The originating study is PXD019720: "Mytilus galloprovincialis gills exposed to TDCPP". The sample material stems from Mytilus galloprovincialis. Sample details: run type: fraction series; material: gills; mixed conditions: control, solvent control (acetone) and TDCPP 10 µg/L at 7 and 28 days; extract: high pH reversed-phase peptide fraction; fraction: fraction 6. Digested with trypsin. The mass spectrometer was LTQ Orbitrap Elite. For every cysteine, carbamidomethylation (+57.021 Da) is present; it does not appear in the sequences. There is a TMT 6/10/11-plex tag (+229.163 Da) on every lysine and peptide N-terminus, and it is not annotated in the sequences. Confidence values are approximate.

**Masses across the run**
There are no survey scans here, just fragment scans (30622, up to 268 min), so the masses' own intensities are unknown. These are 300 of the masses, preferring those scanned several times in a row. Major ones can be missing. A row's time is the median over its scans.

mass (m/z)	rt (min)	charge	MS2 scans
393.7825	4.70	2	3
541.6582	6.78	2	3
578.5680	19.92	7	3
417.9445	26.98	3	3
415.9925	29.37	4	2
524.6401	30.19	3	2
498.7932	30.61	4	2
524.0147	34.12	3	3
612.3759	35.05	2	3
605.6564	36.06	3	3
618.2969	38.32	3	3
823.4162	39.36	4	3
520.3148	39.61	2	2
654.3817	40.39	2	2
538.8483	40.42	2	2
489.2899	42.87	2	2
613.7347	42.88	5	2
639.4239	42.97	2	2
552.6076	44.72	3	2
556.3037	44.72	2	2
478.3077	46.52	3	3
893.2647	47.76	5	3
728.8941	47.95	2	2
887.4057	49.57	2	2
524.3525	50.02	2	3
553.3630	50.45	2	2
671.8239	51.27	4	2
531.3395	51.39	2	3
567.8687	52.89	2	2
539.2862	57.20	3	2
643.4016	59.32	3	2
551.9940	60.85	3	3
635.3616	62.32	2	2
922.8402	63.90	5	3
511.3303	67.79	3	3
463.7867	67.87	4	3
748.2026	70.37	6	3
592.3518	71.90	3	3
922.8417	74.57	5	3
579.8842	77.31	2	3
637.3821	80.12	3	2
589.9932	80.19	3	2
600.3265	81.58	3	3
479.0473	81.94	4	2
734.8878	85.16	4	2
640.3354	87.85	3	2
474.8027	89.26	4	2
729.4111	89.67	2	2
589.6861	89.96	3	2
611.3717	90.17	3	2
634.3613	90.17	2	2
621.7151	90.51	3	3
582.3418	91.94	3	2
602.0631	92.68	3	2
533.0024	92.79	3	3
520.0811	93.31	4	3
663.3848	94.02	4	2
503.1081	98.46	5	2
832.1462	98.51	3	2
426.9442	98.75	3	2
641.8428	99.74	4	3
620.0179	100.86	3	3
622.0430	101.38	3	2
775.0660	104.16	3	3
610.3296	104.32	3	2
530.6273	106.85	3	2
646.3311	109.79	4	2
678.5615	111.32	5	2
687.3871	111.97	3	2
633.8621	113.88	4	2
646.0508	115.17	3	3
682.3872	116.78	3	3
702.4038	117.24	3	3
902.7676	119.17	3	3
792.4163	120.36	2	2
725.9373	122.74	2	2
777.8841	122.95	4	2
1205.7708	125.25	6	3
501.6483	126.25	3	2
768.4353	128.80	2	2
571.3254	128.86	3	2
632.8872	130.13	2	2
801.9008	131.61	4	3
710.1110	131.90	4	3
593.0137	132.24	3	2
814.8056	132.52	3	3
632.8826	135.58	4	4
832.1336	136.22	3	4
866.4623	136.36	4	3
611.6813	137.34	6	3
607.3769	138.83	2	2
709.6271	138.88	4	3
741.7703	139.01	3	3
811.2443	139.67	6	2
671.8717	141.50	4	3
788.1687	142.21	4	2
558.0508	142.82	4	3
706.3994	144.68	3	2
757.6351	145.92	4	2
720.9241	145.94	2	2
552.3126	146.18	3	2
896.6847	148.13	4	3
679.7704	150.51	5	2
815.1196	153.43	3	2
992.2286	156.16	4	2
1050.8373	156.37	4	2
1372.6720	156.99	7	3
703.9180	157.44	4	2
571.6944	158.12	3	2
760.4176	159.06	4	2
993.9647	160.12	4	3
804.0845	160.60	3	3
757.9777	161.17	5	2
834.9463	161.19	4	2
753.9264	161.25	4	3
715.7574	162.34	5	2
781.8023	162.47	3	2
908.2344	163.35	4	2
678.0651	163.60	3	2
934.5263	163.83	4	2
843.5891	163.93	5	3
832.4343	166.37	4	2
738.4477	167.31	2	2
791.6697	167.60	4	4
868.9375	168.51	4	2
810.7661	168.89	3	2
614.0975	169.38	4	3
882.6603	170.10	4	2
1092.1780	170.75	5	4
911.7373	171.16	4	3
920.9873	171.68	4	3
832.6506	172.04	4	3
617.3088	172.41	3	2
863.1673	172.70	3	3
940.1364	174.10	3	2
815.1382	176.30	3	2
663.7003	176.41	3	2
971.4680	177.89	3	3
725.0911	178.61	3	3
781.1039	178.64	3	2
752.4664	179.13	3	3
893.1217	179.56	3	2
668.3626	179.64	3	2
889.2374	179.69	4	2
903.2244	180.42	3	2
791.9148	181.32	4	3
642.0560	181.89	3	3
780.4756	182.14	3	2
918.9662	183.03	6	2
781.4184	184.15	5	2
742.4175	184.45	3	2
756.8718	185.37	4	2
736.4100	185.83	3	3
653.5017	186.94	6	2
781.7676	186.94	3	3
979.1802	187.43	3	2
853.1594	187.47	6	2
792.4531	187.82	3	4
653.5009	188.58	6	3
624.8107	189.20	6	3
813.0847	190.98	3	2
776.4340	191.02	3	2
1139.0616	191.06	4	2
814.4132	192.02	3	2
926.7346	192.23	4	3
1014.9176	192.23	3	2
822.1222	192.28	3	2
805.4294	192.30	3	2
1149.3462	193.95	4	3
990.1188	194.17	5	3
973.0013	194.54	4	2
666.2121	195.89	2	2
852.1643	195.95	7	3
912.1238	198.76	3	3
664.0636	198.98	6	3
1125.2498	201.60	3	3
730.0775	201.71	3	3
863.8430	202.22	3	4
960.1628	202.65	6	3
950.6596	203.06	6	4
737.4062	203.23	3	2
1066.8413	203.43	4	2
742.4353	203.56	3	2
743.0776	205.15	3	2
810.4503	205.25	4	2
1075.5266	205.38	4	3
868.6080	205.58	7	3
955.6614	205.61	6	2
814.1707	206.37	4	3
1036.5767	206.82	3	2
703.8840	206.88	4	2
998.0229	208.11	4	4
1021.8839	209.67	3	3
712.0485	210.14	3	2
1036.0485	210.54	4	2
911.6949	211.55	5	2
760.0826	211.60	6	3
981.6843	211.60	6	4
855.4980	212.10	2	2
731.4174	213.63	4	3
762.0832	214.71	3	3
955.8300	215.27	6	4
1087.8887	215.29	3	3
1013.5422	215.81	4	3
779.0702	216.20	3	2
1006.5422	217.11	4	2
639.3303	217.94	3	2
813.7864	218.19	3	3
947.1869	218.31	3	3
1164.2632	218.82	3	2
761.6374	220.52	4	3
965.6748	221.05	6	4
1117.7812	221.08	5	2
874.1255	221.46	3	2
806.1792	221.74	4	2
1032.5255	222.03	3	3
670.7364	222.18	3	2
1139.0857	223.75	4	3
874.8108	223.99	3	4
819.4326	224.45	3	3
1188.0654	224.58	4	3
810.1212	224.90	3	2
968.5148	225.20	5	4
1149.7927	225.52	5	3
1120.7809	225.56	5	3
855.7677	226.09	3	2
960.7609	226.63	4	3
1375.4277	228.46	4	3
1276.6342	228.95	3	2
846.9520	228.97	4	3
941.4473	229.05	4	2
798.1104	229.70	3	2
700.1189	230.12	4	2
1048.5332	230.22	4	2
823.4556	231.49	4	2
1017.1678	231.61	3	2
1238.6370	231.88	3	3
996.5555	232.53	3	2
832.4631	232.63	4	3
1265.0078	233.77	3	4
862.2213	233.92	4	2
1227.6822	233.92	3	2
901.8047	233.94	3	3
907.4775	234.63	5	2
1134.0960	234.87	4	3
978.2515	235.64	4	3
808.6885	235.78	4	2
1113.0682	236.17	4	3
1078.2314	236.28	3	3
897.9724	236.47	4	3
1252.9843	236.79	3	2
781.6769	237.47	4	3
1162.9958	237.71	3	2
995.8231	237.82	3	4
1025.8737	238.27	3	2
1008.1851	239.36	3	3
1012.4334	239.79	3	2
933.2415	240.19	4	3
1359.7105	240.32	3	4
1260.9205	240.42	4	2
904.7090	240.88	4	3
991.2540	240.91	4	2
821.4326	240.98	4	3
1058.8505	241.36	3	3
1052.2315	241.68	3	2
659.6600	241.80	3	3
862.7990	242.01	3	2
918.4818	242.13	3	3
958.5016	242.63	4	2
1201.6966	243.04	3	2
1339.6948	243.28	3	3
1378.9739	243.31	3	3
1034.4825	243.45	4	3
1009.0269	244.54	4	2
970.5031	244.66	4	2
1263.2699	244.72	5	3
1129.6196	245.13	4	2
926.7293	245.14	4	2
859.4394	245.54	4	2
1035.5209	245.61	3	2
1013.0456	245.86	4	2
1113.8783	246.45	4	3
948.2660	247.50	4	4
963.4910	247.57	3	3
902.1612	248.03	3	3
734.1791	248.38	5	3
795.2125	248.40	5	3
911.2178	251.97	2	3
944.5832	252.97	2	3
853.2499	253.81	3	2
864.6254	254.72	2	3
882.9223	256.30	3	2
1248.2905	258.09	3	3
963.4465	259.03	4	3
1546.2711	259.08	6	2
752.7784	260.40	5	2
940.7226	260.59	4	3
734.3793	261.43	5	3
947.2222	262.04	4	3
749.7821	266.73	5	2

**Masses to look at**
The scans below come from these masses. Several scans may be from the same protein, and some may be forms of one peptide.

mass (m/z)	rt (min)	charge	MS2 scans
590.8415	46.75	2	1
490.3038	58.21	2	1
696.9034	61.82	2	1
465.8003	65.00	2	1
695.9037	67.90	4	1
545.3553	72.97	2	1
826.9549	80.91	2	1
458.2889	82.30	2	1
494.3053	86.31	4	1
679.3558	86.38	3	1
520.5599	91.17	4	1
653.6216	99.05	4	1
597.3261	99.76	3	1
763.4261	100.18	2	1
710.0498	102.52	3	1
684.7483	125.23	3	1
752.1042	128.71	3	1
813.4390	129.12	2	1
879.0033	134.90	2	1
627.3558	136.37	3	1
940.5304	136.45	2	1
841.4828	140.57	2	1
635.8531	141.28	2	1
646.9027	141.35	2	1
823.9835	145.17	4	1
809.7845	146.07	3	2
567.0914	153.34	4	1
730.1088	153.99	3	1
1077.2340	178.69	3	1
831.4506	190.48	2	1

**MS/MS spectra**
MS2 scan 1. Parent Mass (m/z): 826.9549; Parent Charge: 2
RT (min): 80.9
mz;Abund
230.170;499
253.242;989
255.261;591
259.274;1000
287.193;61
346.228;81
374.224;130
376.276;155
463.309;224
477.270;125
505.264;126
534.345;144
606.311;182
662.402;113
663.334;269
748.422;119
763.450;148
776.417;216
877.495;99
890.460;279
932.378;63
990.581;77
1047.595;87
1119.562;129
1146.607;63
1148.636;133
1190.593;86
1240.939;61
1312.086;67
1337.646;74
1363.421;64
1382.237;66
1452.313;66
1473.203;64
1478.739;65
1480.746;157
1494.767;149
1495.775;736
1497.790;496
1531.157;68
Peak annotations:
230.170	tag ion
890.460	b7
663.334	b5
463.309	y2
776.417	b6
606.311	b4
376.276	y1
763.450	y5
534.345	y3
1148.636	y9
374.224	b2
1119.562	b9
505.264	b3
477.270	a3
748.422	a6
662.402	y4
877.495	y6
1047.595	y8
1190.593	b10
346.228	a2
990.581	y7
287.193	b1
Peptide matches: {"GSMTGLNTQASK": "secure"}
Source protein: Chitin-binding type-4 domain-containing protein (MGAL_10B028315, A0A8B6DL47)

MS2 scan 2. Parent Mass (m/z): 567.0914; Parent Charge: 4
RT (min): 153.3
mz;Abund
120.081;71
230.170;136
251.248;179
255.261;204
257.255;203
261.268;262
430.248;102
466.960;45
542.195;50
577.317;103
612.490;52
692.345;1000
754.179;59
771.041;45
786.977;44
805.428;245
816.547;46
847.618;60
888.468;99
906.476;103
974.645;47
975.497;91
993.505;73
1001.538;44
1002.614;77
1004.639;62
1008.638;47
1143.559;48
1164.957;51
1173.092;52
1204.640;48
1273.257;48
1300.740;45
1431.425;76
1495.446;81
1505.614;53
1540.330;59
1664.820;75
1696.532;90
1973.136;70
Peak annotations:
692.345	b4
805.428	b5
230.170	tag ion
906.476	b6
577.317	b3
430.248	b2
888.468	b6-H2O
975.497	b7-H2O
993.505	b7
120.081	imm F
Peptide matches: {"AEFDLTSLNAQLKK": "probable"}
Source protein: C1q domain-containing protein (MGAL_10B068460, A0A8B6BRR3)

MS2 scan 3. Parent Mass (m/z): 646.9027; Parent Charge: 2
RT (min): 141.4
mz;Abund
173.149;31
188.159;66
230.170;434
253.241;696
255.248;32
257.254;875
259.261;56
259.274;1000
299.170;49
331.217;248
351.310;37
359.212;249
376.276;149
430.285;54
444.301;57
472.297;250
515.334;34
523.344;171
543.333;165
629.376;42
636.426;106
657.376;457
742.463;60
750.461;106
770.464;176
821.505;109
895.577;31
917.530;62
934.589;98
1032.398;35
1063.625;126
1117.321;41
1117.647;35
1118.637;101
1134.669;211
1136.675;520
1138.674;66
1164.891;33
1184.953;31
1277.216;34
Peak annotations:
657.376	b4
230.170	tag ion
472.297	b2
359.212	b1
331.217	a1
770.464	b5
523.344	y2
543.333	b3
376.276	y1
821.505	y5
636.426	y3
934.589	y6
917.530	b6
742.463	a5
444.301	a2
299.170	internal LAN
515.334	a3
Peptide matches: {"ELANIFK": "secure"}
Source protein: Calmodulin (MGAL_10B040851, A0A8B6H905)

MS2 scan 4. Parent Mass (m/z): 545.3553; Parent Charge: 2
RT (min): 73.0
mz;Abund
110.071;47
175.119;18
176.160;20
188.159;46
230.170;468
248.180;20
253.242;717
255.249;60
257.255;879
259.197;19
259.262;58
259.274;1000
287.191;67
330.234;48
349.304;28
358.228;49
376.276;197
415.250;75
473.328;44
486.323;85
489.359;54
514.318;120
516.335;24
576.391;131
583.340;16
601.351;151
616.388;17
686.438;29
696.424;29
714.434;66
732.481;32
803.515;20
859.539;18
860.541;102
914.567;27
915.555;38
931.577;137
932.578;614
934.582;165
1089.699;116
Peak annotations:
230.170	tag ion
376.276	y1
601.351	b5
576.391	y3
514.318	b4
1089.699	p
486.323	a4
415.250	b3
287.191	b1
714.434	b6
489.359	y2
358.228	b2
330.234	a2
732.481	y5
686.438	a6
696.424	b6-H2O
803.515	y6
259.197	a1
583.340	b5-H2O
Peptide matches: {"GAGVSIK": "secure"}
Source protein: Signal recognition particle 54 kDa protein (MGAL_10B023457, A0A8B6CYN1)

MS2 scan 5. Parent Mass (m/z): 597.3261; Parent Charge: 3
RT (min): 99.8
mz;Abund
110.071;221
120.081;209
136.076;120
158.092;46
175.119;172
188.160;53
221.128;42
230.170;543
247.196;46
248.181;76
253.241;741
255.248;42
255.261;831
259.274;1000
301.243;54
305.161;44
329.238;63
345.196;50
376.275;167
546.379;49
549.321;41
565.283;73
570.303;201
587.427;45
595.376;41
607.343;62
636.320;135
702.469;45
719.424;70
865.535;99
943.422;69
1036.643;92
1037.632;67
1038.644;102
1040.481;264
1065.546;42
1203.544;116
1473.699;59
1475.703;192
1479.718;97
Peak annotations:
230.170	tag ion
1040.481	y9
120.081	imm F
570.303	y4
175.119	y1
136.076	imm Y
1203.544	y10
943.422	y8
158.092	y1-NH3
587.427	b1
305.161	y2-NH3
Peptide matches: {"KYPGNSDFTFR": "secure"}
Source protein: Uncharacterized protein (MGAL_10B054671, A0A8B6E647)

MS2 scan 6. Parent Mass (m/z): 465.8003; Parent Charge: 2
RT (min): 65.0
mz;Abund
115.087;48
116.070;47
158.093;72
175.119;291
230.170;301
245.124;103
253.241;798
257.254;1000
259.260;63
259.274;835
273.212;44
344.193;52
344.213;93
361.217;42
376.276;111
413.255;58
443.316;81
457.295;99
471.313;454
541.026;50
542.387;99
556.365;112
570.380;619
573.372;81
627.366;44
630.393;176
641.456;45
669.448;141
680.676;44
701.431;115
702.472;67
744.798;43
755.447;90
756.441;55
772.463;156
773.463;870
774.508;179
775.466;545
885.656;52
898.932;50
Peak annotations:
570.380	b4
471.313	b3
230.170	tag ion
175.119	y1
630.393	y6
669.448	b5
245.124	y2-NH3
542.387	a4
573.372	y5
443.316	a3
158.093	y1-NH3
344.193	y3-NH3
641.456	a5
273.212	a1
361.217	y3
Peptide matches: {"AGLVVSR": "secure"}
Source protein: Mitochondrial carrier (MGAL_10B090747, A0A8B6CZS1)

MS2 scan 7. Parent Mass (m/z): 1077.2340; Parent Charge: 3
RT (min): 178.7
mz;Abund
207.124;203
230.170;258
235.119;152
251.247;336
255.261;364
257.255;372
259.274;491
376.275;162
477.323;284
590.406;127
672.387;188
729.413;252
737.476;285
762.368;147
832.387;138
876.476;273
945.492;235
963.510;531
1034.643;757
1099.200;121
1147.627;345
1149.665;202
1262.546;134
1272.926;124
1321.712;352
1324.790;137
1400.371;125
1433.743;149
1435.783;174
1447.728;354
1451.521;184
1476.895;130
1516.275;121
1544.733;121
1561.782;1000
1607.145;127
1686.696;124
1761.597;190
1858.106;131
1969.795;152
Peak annotations:
1561.782	b15
1034.643	y7
963.510	b8
1447.728	b14
1321.712	y10
1147.627	b10
737.476	y4
477.323	y2
876.476	b7
230.170	tag ion
729.413	b6
945.492	b8-H2O
207.124	internal PH-CO
1149.665	y8
672.387	b5
376.275	y1
235.119	internal PH
590.406	y3
Peptide matches: {"GNTGLGFSIAGGADNPHIGDDPSIFITK": "secure"}
Source protein: Disks large protein 1 (MGAL_10B041582, A0A8B6ENN7)

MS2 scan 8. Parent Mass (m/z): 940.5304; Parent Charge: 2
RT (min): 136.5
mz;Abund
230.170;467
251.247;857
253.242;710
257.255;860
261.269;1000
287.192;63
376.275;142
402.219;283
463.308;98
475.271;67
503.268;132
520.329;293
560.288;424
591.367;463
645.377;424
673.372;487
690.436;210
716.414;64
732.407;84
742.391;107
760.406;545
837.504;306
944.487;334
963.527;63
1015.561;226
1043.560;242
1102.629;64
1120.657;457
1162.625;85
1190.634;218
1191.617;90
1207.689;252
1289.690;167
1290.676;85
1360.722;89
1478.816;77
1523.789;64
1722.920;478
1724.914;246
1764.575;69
Peak annotations:
760.406	b6
673.372	b5
230.170	tag ion
591.367	y4
1120.657	y9
645.377	a5
560.288	b4
944.487	b8
837.504	y6
520.329	y3
402.219	b2
1207.689	y10
1043.560	b9
1015.561	a9
1190.634	b10
690.436	y5
1289.690	b11
376.275	y1
503.268	b3
742.391	b6-H2O
463.308	y2
1360.722	b12
1162.625	a10
732.407	a6
475.271	a3
287.192	b1
Peptide matches: {"GDTGISPSVFVAGSK": "secure"}
Source protein: Mitochondrial carrier (MGAL_10B090747, A0A8B6CZS1)

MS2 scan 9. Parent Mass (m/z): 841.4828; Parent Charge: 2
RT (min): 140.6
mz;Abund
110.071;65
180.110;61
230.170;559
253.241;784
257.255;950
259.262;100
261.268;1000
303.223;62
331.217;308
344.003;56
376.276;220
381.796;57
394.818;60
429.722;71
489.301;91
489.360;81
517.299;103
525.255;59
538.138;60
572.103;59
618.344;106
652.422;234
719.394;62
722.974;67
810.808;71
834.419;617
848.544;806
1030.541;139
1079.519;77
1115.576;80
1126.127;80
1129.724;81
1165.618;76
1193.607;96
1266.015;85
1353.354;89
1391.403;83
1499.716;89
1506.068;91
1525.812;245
Peak annotations:
848.544	y5
834.419	b5
230.170	tag ion
331.217	b1
652.422	y3
376.276	y1
1030.541	b7
618.344	b3
517.299	b2
1193.607	b8
489.301	a2
489.360	y2
719.394	b4
303.223	a1
Peptide matches: {"TWTTDPVYLK": "uncertain", "TWTTDPVYIK": "uncertain"}
Source protein: Ig-like domain-containing protein (MGAL_10B074982, A0A8B6EMD4)

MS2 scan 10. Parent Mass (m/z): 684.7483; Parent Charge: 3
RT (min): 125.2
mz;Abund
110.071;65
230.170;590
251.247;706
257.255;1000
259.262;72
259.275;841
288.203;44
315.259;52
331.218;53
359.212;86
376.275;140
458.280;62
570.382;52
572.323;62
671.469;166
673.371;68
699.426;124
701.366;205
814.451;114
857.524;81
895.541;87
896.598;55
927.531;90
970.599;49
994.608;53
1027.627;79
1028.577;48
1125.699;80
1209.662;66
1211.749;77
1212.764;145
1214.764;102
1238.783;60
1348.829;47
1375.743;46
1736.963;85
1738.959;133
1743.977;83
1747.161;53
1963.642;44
Peak annotations:
230.170	tag ion
701.366	b4
376.275	y1
814.451	b5
927.531	b6
359.212	b1
1125.699	y5
673.371	a4
458.280	b2
572.323	b3
1238.783	y6
896.598	y3
331.218	a1
1028.577	b7
Peptide matches: {"EVNELLTQYKK": "secure"}
Source protein: Signal recognition particle 54 kDa protein (MGAL_10B023457, A0A8B6CYN1)

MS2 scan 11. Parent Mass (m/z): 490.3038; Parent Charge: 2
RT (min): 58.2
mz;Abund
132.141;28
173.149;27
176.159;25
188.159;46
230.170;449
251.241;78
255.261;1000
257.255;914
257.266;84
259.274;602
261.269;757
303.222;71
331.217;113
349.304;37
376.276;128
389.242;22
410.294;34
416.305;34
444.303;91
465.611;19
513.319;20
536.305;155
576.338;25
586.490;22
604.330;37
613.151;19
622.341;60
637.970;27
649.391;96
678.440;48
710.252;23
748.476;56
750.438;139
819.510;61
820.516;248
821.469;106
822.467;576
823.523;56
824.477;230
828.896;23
Peak annotations: no assignments
Peptide matches: unidentified

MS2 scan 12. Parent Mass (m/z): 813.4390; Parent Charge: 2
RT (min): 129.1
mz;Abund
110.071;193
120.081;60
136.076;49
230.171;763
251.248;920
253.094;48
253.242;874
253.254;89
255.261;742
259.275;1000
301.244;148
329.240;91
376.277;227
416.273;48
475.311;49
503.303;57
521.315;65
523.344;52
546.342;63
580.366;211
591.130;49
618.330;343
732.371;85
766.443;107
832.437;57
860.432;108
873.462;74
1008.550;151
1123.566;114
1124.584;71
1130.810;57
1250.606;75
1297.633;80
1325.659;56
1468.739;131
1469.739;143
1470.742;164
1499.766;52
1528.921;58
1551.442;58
Peak annotations:
230.171	tag ion
618.330	b4
376.277	y1
580.366	y3
1008.550	y6
301.244	a1
1123.566	y7
860.432	b6
766.443	y4
329.240	b1
732.371	b5
1297.633	y9
1250.606	b9
120.081	imm F
503.303	b3
832.437	a6
523.344	y2
475.311	a3
416.273	b2
Peptide matches: {"VSSN[Deamidated]NQWGFK": "secure"}
Source protein: Uncharacterized protein (MGAL_10B034270, A0A8B6H837)

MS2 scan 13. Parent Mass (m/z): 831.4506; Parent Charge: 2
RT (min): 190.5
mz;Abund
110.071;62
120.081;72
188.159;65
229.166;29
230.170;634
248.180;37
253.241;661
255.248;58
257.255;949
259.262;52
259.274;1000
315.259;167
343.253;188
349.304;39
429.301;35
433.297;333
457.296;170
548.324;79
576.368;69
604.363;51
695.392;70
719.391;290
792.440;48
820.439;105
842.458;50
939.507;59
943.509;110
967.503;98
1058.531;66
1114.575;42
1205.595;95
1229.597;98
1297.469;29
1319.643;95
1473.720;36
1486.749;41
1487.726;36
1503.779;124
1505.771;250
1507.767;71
Peak annotations:
230.170	tag ion
433.297	y2
719.391	b4
343.253	b1
457.296	b2
315.259	a1
943.509	y6
820.439	b5
967.503	b6
1229.597	b8
1205.595	y8
1319.643	y9
548.324	y3
120.081	imm F
695.392	y4
576.368	a3
1058.531	y7
939.507	a6
604.363	b3
842.458	y5
792.440	a5
1114.575	b7
429.301	a2
Peptide matches: {"LNFDTFFDGK": "secure"}
Source protein: Uncharacterized protein (MGAL_10B088817, A0A8B6HEA1)

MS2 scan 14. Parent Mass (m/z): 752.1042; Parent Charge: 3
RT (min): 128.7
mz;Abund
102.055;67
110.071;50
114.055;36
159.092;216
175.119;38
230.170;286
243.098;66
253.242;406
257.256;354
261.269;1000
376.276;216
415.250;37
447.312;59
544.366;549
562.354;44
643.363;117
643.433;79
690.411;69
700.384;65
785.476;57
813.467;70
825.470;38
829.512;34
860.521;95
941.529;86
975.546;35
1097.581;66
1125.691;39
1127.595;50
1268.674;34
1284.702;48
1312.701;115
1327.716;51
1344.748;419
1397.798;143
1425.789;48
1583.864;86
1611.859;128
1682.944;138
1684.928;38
Peak annotations:
544.366	y3
230.170	tag ion
159.092	imm W
376.276	y1
1397.798	a11
1611.859	b12
1312.701	b10
1583.864	a12
643.433	y4
102.055	imm E
1097.581	b8-NH3
447.312	y2
1425.789	b11
1284.702	a10
825.470	b5-NH3
829.512	y5
Peptide matches: {"EVIRDQSGPTIWVPAK": "probable"}
Source protein: Disks large protein 1 (MGAL_10B041582, A0A8B6ENN7)

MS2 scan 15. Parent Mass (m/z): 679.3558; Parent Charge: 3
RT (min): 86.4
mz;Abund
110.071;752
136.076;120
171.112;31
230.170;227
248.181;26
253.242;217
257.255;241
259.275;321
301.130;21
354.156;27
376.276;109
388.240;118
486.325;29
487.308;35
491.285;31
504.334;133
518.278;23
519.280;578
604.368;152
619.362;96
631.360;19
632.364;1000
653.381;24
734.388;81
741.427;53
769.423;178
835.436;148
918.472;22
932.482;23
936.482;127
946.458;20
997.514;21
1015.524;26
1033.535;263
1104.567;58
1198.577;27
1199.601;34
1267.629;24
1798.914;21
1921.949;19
Peak annotations:
632.364	b4
110.071	imm H
519.280	b3
1033.535	y7
230.170	tag ion
769.423	b5
604.368	a4
835.436	y5
504.334	y2
936.482	y6
136.076	imm Y
388.240	b2
376.276	y1
619.362	y3
734.388	y4
1104.567	y8
741.427	a5
487.308	y2-NH3
491.285	a3
486.325	y2-H2O
1015.524	y7-H2O
1267.629	y9
932.482	b6
918.472	y6-H2O
301.130	internal HY
Peptide matches: {"SAMIHYAPTTDDQK": "secure"}
Source protein: Uncharacterized protein (MGAL_10B088817, A0A8B6HEA1)

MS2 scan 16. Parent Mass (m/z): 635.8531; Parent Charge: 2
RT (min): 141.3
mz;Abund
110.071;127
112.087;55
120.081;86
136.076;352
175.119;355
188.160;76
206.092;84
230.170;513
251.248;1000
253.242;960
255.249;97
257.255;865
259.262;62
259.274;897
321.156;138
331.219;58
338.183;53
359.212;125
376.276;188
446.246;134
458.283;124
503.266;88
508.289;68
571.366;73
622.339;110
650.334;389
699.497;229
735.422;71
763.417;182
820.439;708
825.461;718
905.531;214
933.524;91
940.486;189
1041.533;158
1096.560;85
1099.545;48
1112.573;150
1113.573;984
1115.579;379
Peak annotations:
825.461	y7
820.439	b6
230.170	tag ion
650.334	b4
175.119	y1
136.076	imm Y
905.531	a7
940.486	y8
763.417	b5
321.156	y2-NH3
446.246	b2
622.339	a4
933.524	b7
503.266	b3
120.081	imm F
735.422	a5
508.289	y4
331.219	b1
112.087	imm R-NH3
338.183	y2
Peptide matches: {"TDGFLGLYR": "secure"}
Source protein: Mitochondrial carrier (MGAL_10B090747, A0A8B6CZS1)

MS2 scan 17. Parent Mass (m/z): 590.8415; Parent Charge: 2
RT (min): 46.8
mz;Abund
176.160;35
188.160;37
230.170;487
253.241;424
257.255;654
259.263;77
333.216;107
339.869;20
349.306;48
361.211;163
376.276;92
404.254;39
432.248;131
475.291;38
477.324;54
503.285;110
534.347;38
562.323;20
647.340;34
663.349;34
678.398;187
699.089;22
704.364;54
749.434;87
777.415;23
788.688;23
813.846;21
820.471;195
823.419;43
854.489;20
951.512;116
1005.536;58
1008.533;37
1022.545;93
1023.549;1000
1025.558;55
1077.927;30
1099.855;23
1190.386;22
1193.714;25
Peak annotations:
230.170	tag ion
820.471	y7
678.398	y5
361.211	b1
432.248	b2
503.285	b3
333.216	a1
376.276	y1
749.434	y6
704.364	b6
477.324	y2
404.254	a2
475.291	a3
534.347	y3
647.340	b5
Peptide matches: {"MAASGGTK": "secure"}
Source protein: Uncharacterized protein (MGAL_10B088817, A0A8B6HEA1)

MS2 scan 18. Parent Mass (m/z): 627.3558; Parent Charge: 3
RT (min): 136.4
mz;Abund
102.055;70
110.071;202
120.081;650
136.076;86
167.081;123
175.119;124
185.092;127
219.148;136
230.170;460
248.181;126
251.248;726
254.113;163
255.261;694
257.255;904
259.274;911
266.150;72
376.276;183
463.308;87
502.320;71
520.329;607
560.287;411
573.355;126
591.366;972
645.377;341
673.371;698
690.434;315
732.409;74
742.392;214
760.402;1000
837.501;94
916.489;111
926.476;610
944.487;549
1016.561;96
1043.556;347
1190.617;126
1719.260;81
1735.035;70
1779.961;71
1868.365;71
The same neutral mass as scan 8, at another charge and at about the same time. Recurring here: that scan's b9, b10, y1, y2, y3, y4, y5 and y6.
Peak annotations:
760.402	b6
591.366	y4
673.371	b5
120.081	imm F
926.476	b8-H2O
520.329	y3
944.487	b8
230.170	tag ion
560.287	b4
1043.556	b9
645.377	a5
690.434	y5
742.392	b6-H2O
376.276	y1
185.092	internal SP
573.355	y4-H2O
1190.617	b10
167.081	internal SP-H2O
916.489	a8
837.501	y6
463.308	y2
732.409	a6
502.320	y3-H2O
Peptide matches: {"GDTGISPSVFVAGSK": "secure"}
Source protein: Mitochondrial carrier (MGAL_10B090747, A0A8B6CZS1)

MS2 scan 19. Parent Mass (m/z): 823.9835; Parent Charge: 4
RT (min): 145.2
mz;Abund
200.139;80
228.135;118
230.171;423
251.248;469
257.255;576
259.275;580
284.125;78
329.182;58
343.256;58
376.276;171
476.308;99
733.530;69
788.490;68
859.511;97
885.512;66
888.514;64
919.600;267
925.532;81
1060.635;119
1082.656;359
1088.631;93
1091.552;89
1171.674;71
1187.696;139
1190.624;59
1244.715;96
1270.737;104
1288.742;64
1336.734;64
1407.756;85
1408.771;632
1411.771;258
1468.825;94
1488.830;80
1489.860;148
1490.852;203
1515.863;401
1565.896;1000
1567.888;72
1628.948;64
Peak annotations:
1565.896	y10
230.171	tag ion
1515.863	b10
1082.656	y5
919.600	y4
376.276	y1
1187.696	b7
1060.635	a6
1270.737	b8-H2O
1468.825	y9
1088.631	b6
284.125	internal PGE
733.530	y2
1288.742	b8
1628.948	b11
888.514	b4
329.182	internal TLN
Peptide matches: {"GKEDSLVTLNLVPGETVYGEKK": "secure"}
Source protein: rRNA 2'-O-methyltransferase fibrillarin (MGAL_10B073723, A0A8B6ENU1)

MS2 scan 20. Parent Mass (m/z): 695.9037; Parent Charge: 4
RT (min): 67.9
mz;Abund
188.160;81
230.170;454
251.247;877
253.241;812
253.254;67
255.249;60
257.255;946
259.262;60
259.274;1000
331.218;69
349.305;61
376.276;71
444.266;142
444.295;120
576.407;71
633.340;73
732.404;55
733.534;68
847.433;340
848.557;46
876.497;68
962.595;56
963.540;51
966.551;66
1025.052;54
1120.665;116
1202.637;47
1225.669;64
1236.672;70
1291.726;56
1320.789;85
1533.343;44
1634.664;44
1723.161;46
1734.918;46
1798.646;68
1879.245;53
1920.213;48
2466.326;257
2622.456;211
Peak annotations:
230.170	tag ion
847.433	b6
1120.665	y6
1320.789	y8
633.340	b4
376.276	y1
331.218	b1
733.534	y2
962.595	y4
732.404	b5
848.557	y3
Peptide matches: {"TTSNVDKQQSLSANDKK": "probable"}
Source protein: Disks large protein 1 (MGAL_10B041582, A0A8B6ENN7)

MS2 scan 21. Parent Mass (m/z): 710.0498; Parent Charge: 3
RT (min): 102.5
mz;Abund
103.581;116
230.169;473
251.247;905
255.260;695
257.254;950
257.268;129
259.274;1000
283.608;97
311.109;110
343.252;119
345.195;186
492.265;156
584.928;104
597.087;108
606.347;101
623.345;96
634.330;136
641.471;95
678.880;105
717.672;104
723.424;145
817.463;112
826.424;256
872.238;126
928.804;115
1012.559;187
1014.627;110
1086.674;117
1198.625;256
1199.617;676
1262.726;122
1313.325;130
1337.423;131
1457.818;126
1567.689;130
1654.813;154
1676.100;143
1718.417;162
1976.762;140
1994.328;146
Peak annotations: no assignments
Peptide matches: unassigned

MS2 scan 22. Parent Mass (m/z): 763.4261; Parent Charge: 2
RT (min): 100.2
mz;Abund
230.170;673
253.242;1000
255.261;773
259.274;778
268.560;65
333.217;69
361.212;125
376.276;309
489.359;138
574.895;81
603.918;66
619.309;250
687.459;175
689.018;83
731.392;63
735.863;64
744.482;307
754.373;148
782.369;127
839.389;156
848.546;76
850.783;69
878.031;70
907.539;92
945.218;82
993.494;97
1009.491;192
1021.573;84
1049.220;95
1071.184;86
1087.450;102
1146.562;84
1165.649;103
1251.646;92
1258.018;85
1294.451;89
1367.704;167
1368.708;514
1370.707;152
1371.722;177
Peak annotations:
230.170	tag ion
376.276	y1
744.482	y5
619.309	b4
687.459	y4
839.389	b6
754.373	a5
489.359	y2
782.369	b5
361.212	b1
1165.649	y9
907.539	y6
1021.573	y7
333.217	a1
Peptide matches: {"MGSNYGPTIK": "secure"}
Source protein: Branched-chain-amino-acid aminotransferase (MGAL_10B058119, A0A8B6BGF5)

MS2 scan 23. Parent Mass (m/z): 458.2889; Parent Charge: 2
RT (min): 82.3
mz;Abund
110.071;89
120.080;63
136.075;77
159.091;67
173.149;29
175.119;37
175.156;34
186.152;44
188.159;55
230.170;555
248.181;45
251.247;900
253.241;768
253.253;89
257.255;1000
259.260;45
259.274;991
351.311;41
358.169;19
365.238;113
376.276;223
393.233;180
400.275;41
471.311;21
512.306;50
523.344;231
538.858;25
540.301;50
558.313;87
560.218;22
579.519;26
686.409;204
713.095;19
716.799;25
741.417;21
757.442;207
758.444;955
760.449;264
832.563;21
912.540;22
Peak annotations: no assignments
Peptide matches: no peptide assigned

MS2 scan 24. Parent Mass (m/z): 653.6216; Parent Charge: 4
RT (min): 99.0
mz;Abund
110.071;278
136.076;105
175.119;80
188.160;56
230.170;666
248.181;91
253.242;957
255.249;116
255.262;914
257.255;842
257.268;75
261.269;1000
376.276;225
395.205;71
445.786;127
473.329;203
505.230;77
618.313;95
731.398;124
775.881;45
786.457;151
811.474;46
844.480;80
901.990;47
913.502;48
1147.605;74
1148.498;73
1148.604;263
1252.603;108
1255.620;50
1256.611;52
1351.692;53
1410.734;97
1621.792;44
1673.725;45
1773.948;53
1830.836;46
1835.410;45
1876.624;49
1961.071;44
Peak annotations:
230.170	tag ion
376.276	y1
473.329	y2
786.457	y5
731.398	b4
1410.734	y11
618.313	b3
844.480	b5
505.230	b2
Peptide matches: {"DCILLKPPCGGRPSEPK": "probable"}
Source protein: Chitin-binding type-4 domain-containing protein (MGAL_10B028315, A0A8B6DL47)

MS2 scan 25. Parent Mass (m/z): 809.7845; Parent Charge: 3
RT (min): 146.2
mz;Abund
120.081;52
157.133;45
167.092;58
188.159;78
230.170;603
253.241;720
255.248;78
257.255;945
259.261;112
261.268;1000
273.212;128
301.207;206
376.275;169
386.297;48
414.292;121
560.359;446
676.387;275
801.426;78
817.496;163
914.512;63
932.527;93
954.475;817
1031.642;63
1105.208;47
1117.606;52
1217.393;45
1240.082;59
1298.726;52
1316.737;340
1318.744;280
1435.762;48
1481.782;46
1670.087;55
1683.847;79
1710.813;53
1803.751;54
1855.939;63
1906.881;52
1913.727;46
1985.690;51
Peak annotations:
954.475	b6
230.170	tag ion
560.359	y3
676.387	b4
301.207	b1
376.275	y1
817.496	y6
273.212	a1
414.292	b2
932.527	y7
801.426	internal PSKDSG
914.512	y7-H2O
120.081	imm F
386.297	a2
Peptide matches: {"ALFDYDPSKDSGLPSK": "secure"}
Source protein: Disks large protein 1 (MGAL_10B041582, A0A8B6ENN7)

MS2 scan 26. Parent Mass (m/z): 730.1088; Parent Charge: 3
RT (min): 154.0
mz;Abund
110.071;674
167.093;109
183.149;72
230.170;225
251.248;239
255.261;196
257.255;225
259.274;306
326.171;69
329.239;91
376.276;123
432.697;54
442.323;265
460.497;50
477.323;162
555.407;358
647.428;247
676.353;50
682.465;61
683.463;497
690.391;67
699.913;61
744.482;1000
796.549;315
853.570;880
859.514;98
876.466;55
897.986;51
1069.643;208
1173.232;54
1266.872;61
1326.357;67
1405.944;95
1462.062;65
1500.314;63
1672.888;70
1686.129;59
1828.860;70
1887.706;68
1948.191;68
Peak annotations:
744.482	y5
853.570	b6
110.071	imm H
683.463	b4
555.407	b3
796.549	b5
442.323	b2
647.428	y4
230.170	tag ion
1069.643	y8
477.323	y2
376.276	y1
859.514	y6
329.239	b1
326.171	internal PLD
Peptide matches: {"VLIQLGHEPLDPGLTK": "secure"}
Source protein: Mitochondrial carrier (MGAL_10B090747, A0A8B6CZS1)

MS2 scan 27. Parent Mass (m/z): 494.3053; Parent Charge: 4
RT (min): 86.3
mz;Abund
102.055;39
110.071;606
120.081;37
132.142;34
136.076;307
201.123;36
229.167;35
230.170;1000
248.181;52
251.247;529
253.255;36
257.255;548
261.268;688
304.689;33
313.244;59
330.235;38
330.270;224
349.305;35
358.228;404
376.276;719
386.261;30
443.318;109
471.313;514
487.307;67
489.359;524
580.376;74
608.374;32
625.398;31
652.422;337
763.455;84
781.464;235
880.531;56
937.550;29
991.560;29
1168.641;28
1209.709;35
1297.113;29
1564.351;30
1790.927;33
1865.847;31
Peak annotations:
230.170	tag ion
376.276	y1
110.071	imm H
489.359	y2
471.313	b2
358.228	b1
652.422	y3
136.076	imm Y
781.464	y4
443.318	a2
763.455	y4-H2O
580.376	a3
487.307	internal KE
880.531	y5
102.055	imm E
330.235	a1
304.689	b3++
608.374	b3
991.560	y6-H2O
Peptide matches: {"QLHKEVEYLK": "secure"}
Source protein: C1q domain-containing protein (MGAL_10B068460, A0A8B6BRR3)

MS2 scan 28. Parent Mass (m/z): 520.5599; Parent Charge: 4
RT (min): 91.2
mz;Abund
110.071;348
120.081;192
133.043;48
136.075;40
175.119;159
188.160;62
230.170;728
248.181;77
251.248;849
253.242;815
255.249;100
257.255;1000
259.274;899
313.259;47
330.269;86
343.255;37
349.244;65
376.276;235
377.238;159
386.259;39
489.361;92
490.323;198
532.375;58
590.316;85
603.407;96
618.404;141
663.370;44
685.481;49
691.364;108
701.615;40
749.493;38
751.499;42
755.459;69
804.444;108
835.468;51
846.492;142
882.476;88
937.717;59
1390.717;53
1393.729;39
Peak annotations:
230.170	tag ion
490.323	b2
120.081	imm F
175.119	y1
377.238	b1
846.492	b5
603.407	b3
349.244	a1
532.375	y2
Peptide matches: {"FILQDKDNDKR": "probable"}
Source protein: Hypoxia-inducible factor prolyl 4-hydroxylase (MGAL_10B008176, A0A8B6FKK7)

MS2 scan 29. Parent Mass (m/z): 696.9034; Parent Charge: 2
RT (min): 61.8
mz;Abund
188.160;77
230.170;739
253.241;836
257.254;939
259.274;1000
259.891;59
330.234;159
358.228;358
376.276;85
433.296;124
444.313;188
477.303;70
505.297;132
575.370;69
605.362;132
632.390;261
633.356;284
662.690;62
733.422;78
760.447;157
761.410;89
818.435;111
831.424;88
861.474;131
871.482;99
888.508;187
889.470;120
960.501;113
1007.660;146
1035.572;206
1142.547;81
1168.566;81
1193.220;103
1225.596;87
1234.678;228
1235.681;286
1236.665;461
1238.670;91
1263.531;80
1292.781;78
Peak annotations:
230.170	tag ion
358.228	b1
633.356	b3
632.390	y5
1035.572	y8
888.508	y7
330.234	a1
760.447	y6
605.362	a3
505.297	b2
861.474	a6
433.296	y2
889.470	b6
960.501	b7
818.435	b5
871.482	y7-NH3
761.410	b4
376.276	y1
733.422	a4
477.303	a2
575.370	y4
Peptide matches: {"QFQQGAAGK": "secure"}
Source protein: Signal recognition particle 54 kDa protein (MGAL_10B023457, A0A8B6CYN1)

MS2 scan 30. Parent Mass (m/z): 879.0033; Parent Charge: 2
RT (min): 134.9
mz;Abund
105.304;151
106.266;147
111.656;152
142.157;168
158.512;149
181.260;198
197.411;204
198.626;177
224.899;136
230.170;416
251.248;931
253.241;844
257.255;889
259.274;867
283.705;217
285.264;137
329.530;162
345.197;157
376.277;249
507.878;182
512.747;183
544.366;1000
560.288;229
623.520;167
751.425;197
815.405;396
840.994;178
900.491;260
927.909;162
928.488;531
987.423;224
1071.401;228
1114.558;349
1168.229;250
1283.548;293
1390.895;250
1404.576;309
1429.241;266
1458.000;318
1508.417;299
Relative to scan 14, this peptide measures about 497.30 Da lighter. Recurring here: scan 14's y1 and y3. Moved by the same mass: scan 14's b10 to 815.405 (b6 here), b11 to 928.488 (b7 here), b12 to 1114.558 (b8 here).
Peak annotations:
544.366	y3
928.488	b7
230.170	tag ion
815.405	b6
1114.558	b8
376.277	y1
560.288	b3
345.197	b1
Peptide matches: {"DQSGPTIWVPAK": "secure"}
Source protein: Disks large protein 1 (MGAL_10B041582, A0A8B6ENN7)

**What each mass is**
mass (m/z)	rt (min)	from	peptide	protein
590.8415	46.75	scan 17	MAASGGTK	Uncharacterized protein (A0A8B6HEA1)
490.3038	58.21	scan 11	not assigned	-
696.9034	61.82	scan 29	QFQQGAAGK	Signal recognition particle 54 kDa protein (A0A8B6CYN1)
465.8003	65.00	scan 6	AGLVVSR	Mitochondrial carrier (A0A8B6CZS1)
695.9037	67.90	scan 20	TTSNVDKQQSLSANDKK	Disks large protein 1 (A0A8B6ENN7)
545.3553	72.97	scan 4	GAGVSIK	Signal recognition particle 54 kDa protein (A0A8B6CYN1)
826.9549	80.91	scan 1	GSMTGLNTQASK	Chitin-binding type-4 domain-containing protein (A0A8B6DL47)
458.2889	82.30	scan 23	not assigned	-
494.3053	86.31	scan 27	QLHKEVEYLK	C1q domain-containing protein (A0A8B6BRR3)
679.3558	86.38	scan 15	SAMIHYAPTTDDQK	Uncharacterized protein (A0A8B6HEA1)
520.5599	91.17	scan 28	FILQDKDNDKR	Hypoxia-inducible factor prolyl 4-hydroxylase (A0A8B6FKK7)
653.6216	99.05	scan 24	DCILLKPPCGGRPSEPK	Chitin-binding type-4 domain-containing protein (A0A8B6DL47)
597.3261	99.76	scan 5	KYPGNSDFTFR	Uncharacterized protein (A0A8B6E647)
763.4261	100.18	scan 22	MGSNYGPTIK	Branched-chain-amino-acid aminotransferase (A0A8B6BGF5)
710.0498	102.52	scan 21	not assigned	-
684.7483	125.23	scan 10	EVNELLTQYKK	Signal recognition particle 54 kDa protein (A0A8B6CYN1)
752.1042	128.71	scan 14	EVIRDQSGPTIWVPAK	Disks large protein 1 (A0A8B6ENN7)
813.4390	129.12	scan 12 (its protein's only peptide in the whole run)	VSSN[Deamidated]NQWGFK	Uncharacterized protein (A0A8B6H837) (rests on one peptide)
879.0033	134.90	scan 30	DQSGPTIWVPAK	Disks large protein 1 (A0A8B6ENN7)
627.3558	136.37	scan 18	GDTGISPSVFVAGSK	Mitochondrial carrier (A0A8B6CZS1)
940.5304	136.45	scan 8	GDTGISPSVFVAGSK	Mitochondrial carrier (A0A8B6CZS1)
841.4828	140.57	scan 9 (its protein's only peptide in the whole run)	TWTTDPVYLK (I or L uncertain)	Ig-like domain-containing protein (A0A8B6EMD4) (rests on one peptide)
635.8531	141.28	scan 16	TDGFLGLYR	Mitochondrial carrier (A0A8B6CZS1)
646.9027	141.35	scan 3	ELANIFK	Calmodulin (A0A8B6H905)
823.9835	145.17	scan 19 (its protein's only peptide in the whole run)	GKEDSLVTLNLVPGETVYGEKK	rRNA 2'-O-methyltransferase fibrillarin (A0A8B6ENU1) (rests on one peptide)
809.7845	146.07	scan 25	ALFDYDPSKDSGLPSK	Disks large protein 1 (A0A8B6ENN7)
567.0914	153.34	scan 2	AEFDLTSLNAQLKK	C1q domain-containing protein (A0A8B6BRR3)
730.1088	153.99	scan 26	VLIQLGHEPLDPGLTK	Mitochondrial carrier (A0A8B6CZS1)
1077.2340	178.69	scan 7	GNTGLGFSIAGGADNPHIGDDPSIFITK	Disks large protein 1 (A0A8B6ENN7)
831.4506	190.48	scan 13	LNFDTFFDGK	Uncharacterized protein (A0A8B6HEA1)

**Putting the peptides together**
- Scans 1 and 24: 2 peptides of Chitin-binding type-4 domain-containing protein (MGAL_10B028315, A0A8B6DL47). These scans cover residues 45-73 of its 176 residues.
- Scans 2 and 27: 2 peptides of C1q domain-containing protein (MGAL_10B068460, A0A8B6BRR3). These scans cover residues 48-61 and 90-99 of its 231 residues.
- Scans 4, 10 and 29: 3 peptides of Signal recognition particle 54 kDa protein (MGAL_10B023457, A0A8B6CYN1). These scans cover residues 431-448 and 508-516 of its 524 residues.
- Scans 6, 8, 16, 18 and 26: 4 peptides of Mitochondrial carrier (MGAL_10B090747, A0A8B6CZS1). These scans cover residues 23-38, 63-71, 244-250 and 286-300 of its 303 residues.
- Scans 7, 14, 20, 25 and 30: 5 peptides of Disks large protein 1 (MGAL_10B041582, A0A8B6ENN7). These scans cover residues 93-120, 452-467, 528-544 and 773-788 of its 791 residues.
- Scans 13, 15 and 17: 3 peptides of Uncharacterized protein (MGAL_10B088817, A0A8B6HEA1). These scans cover residues 434-447, 565-572 and 697-706 of its 1110 residues.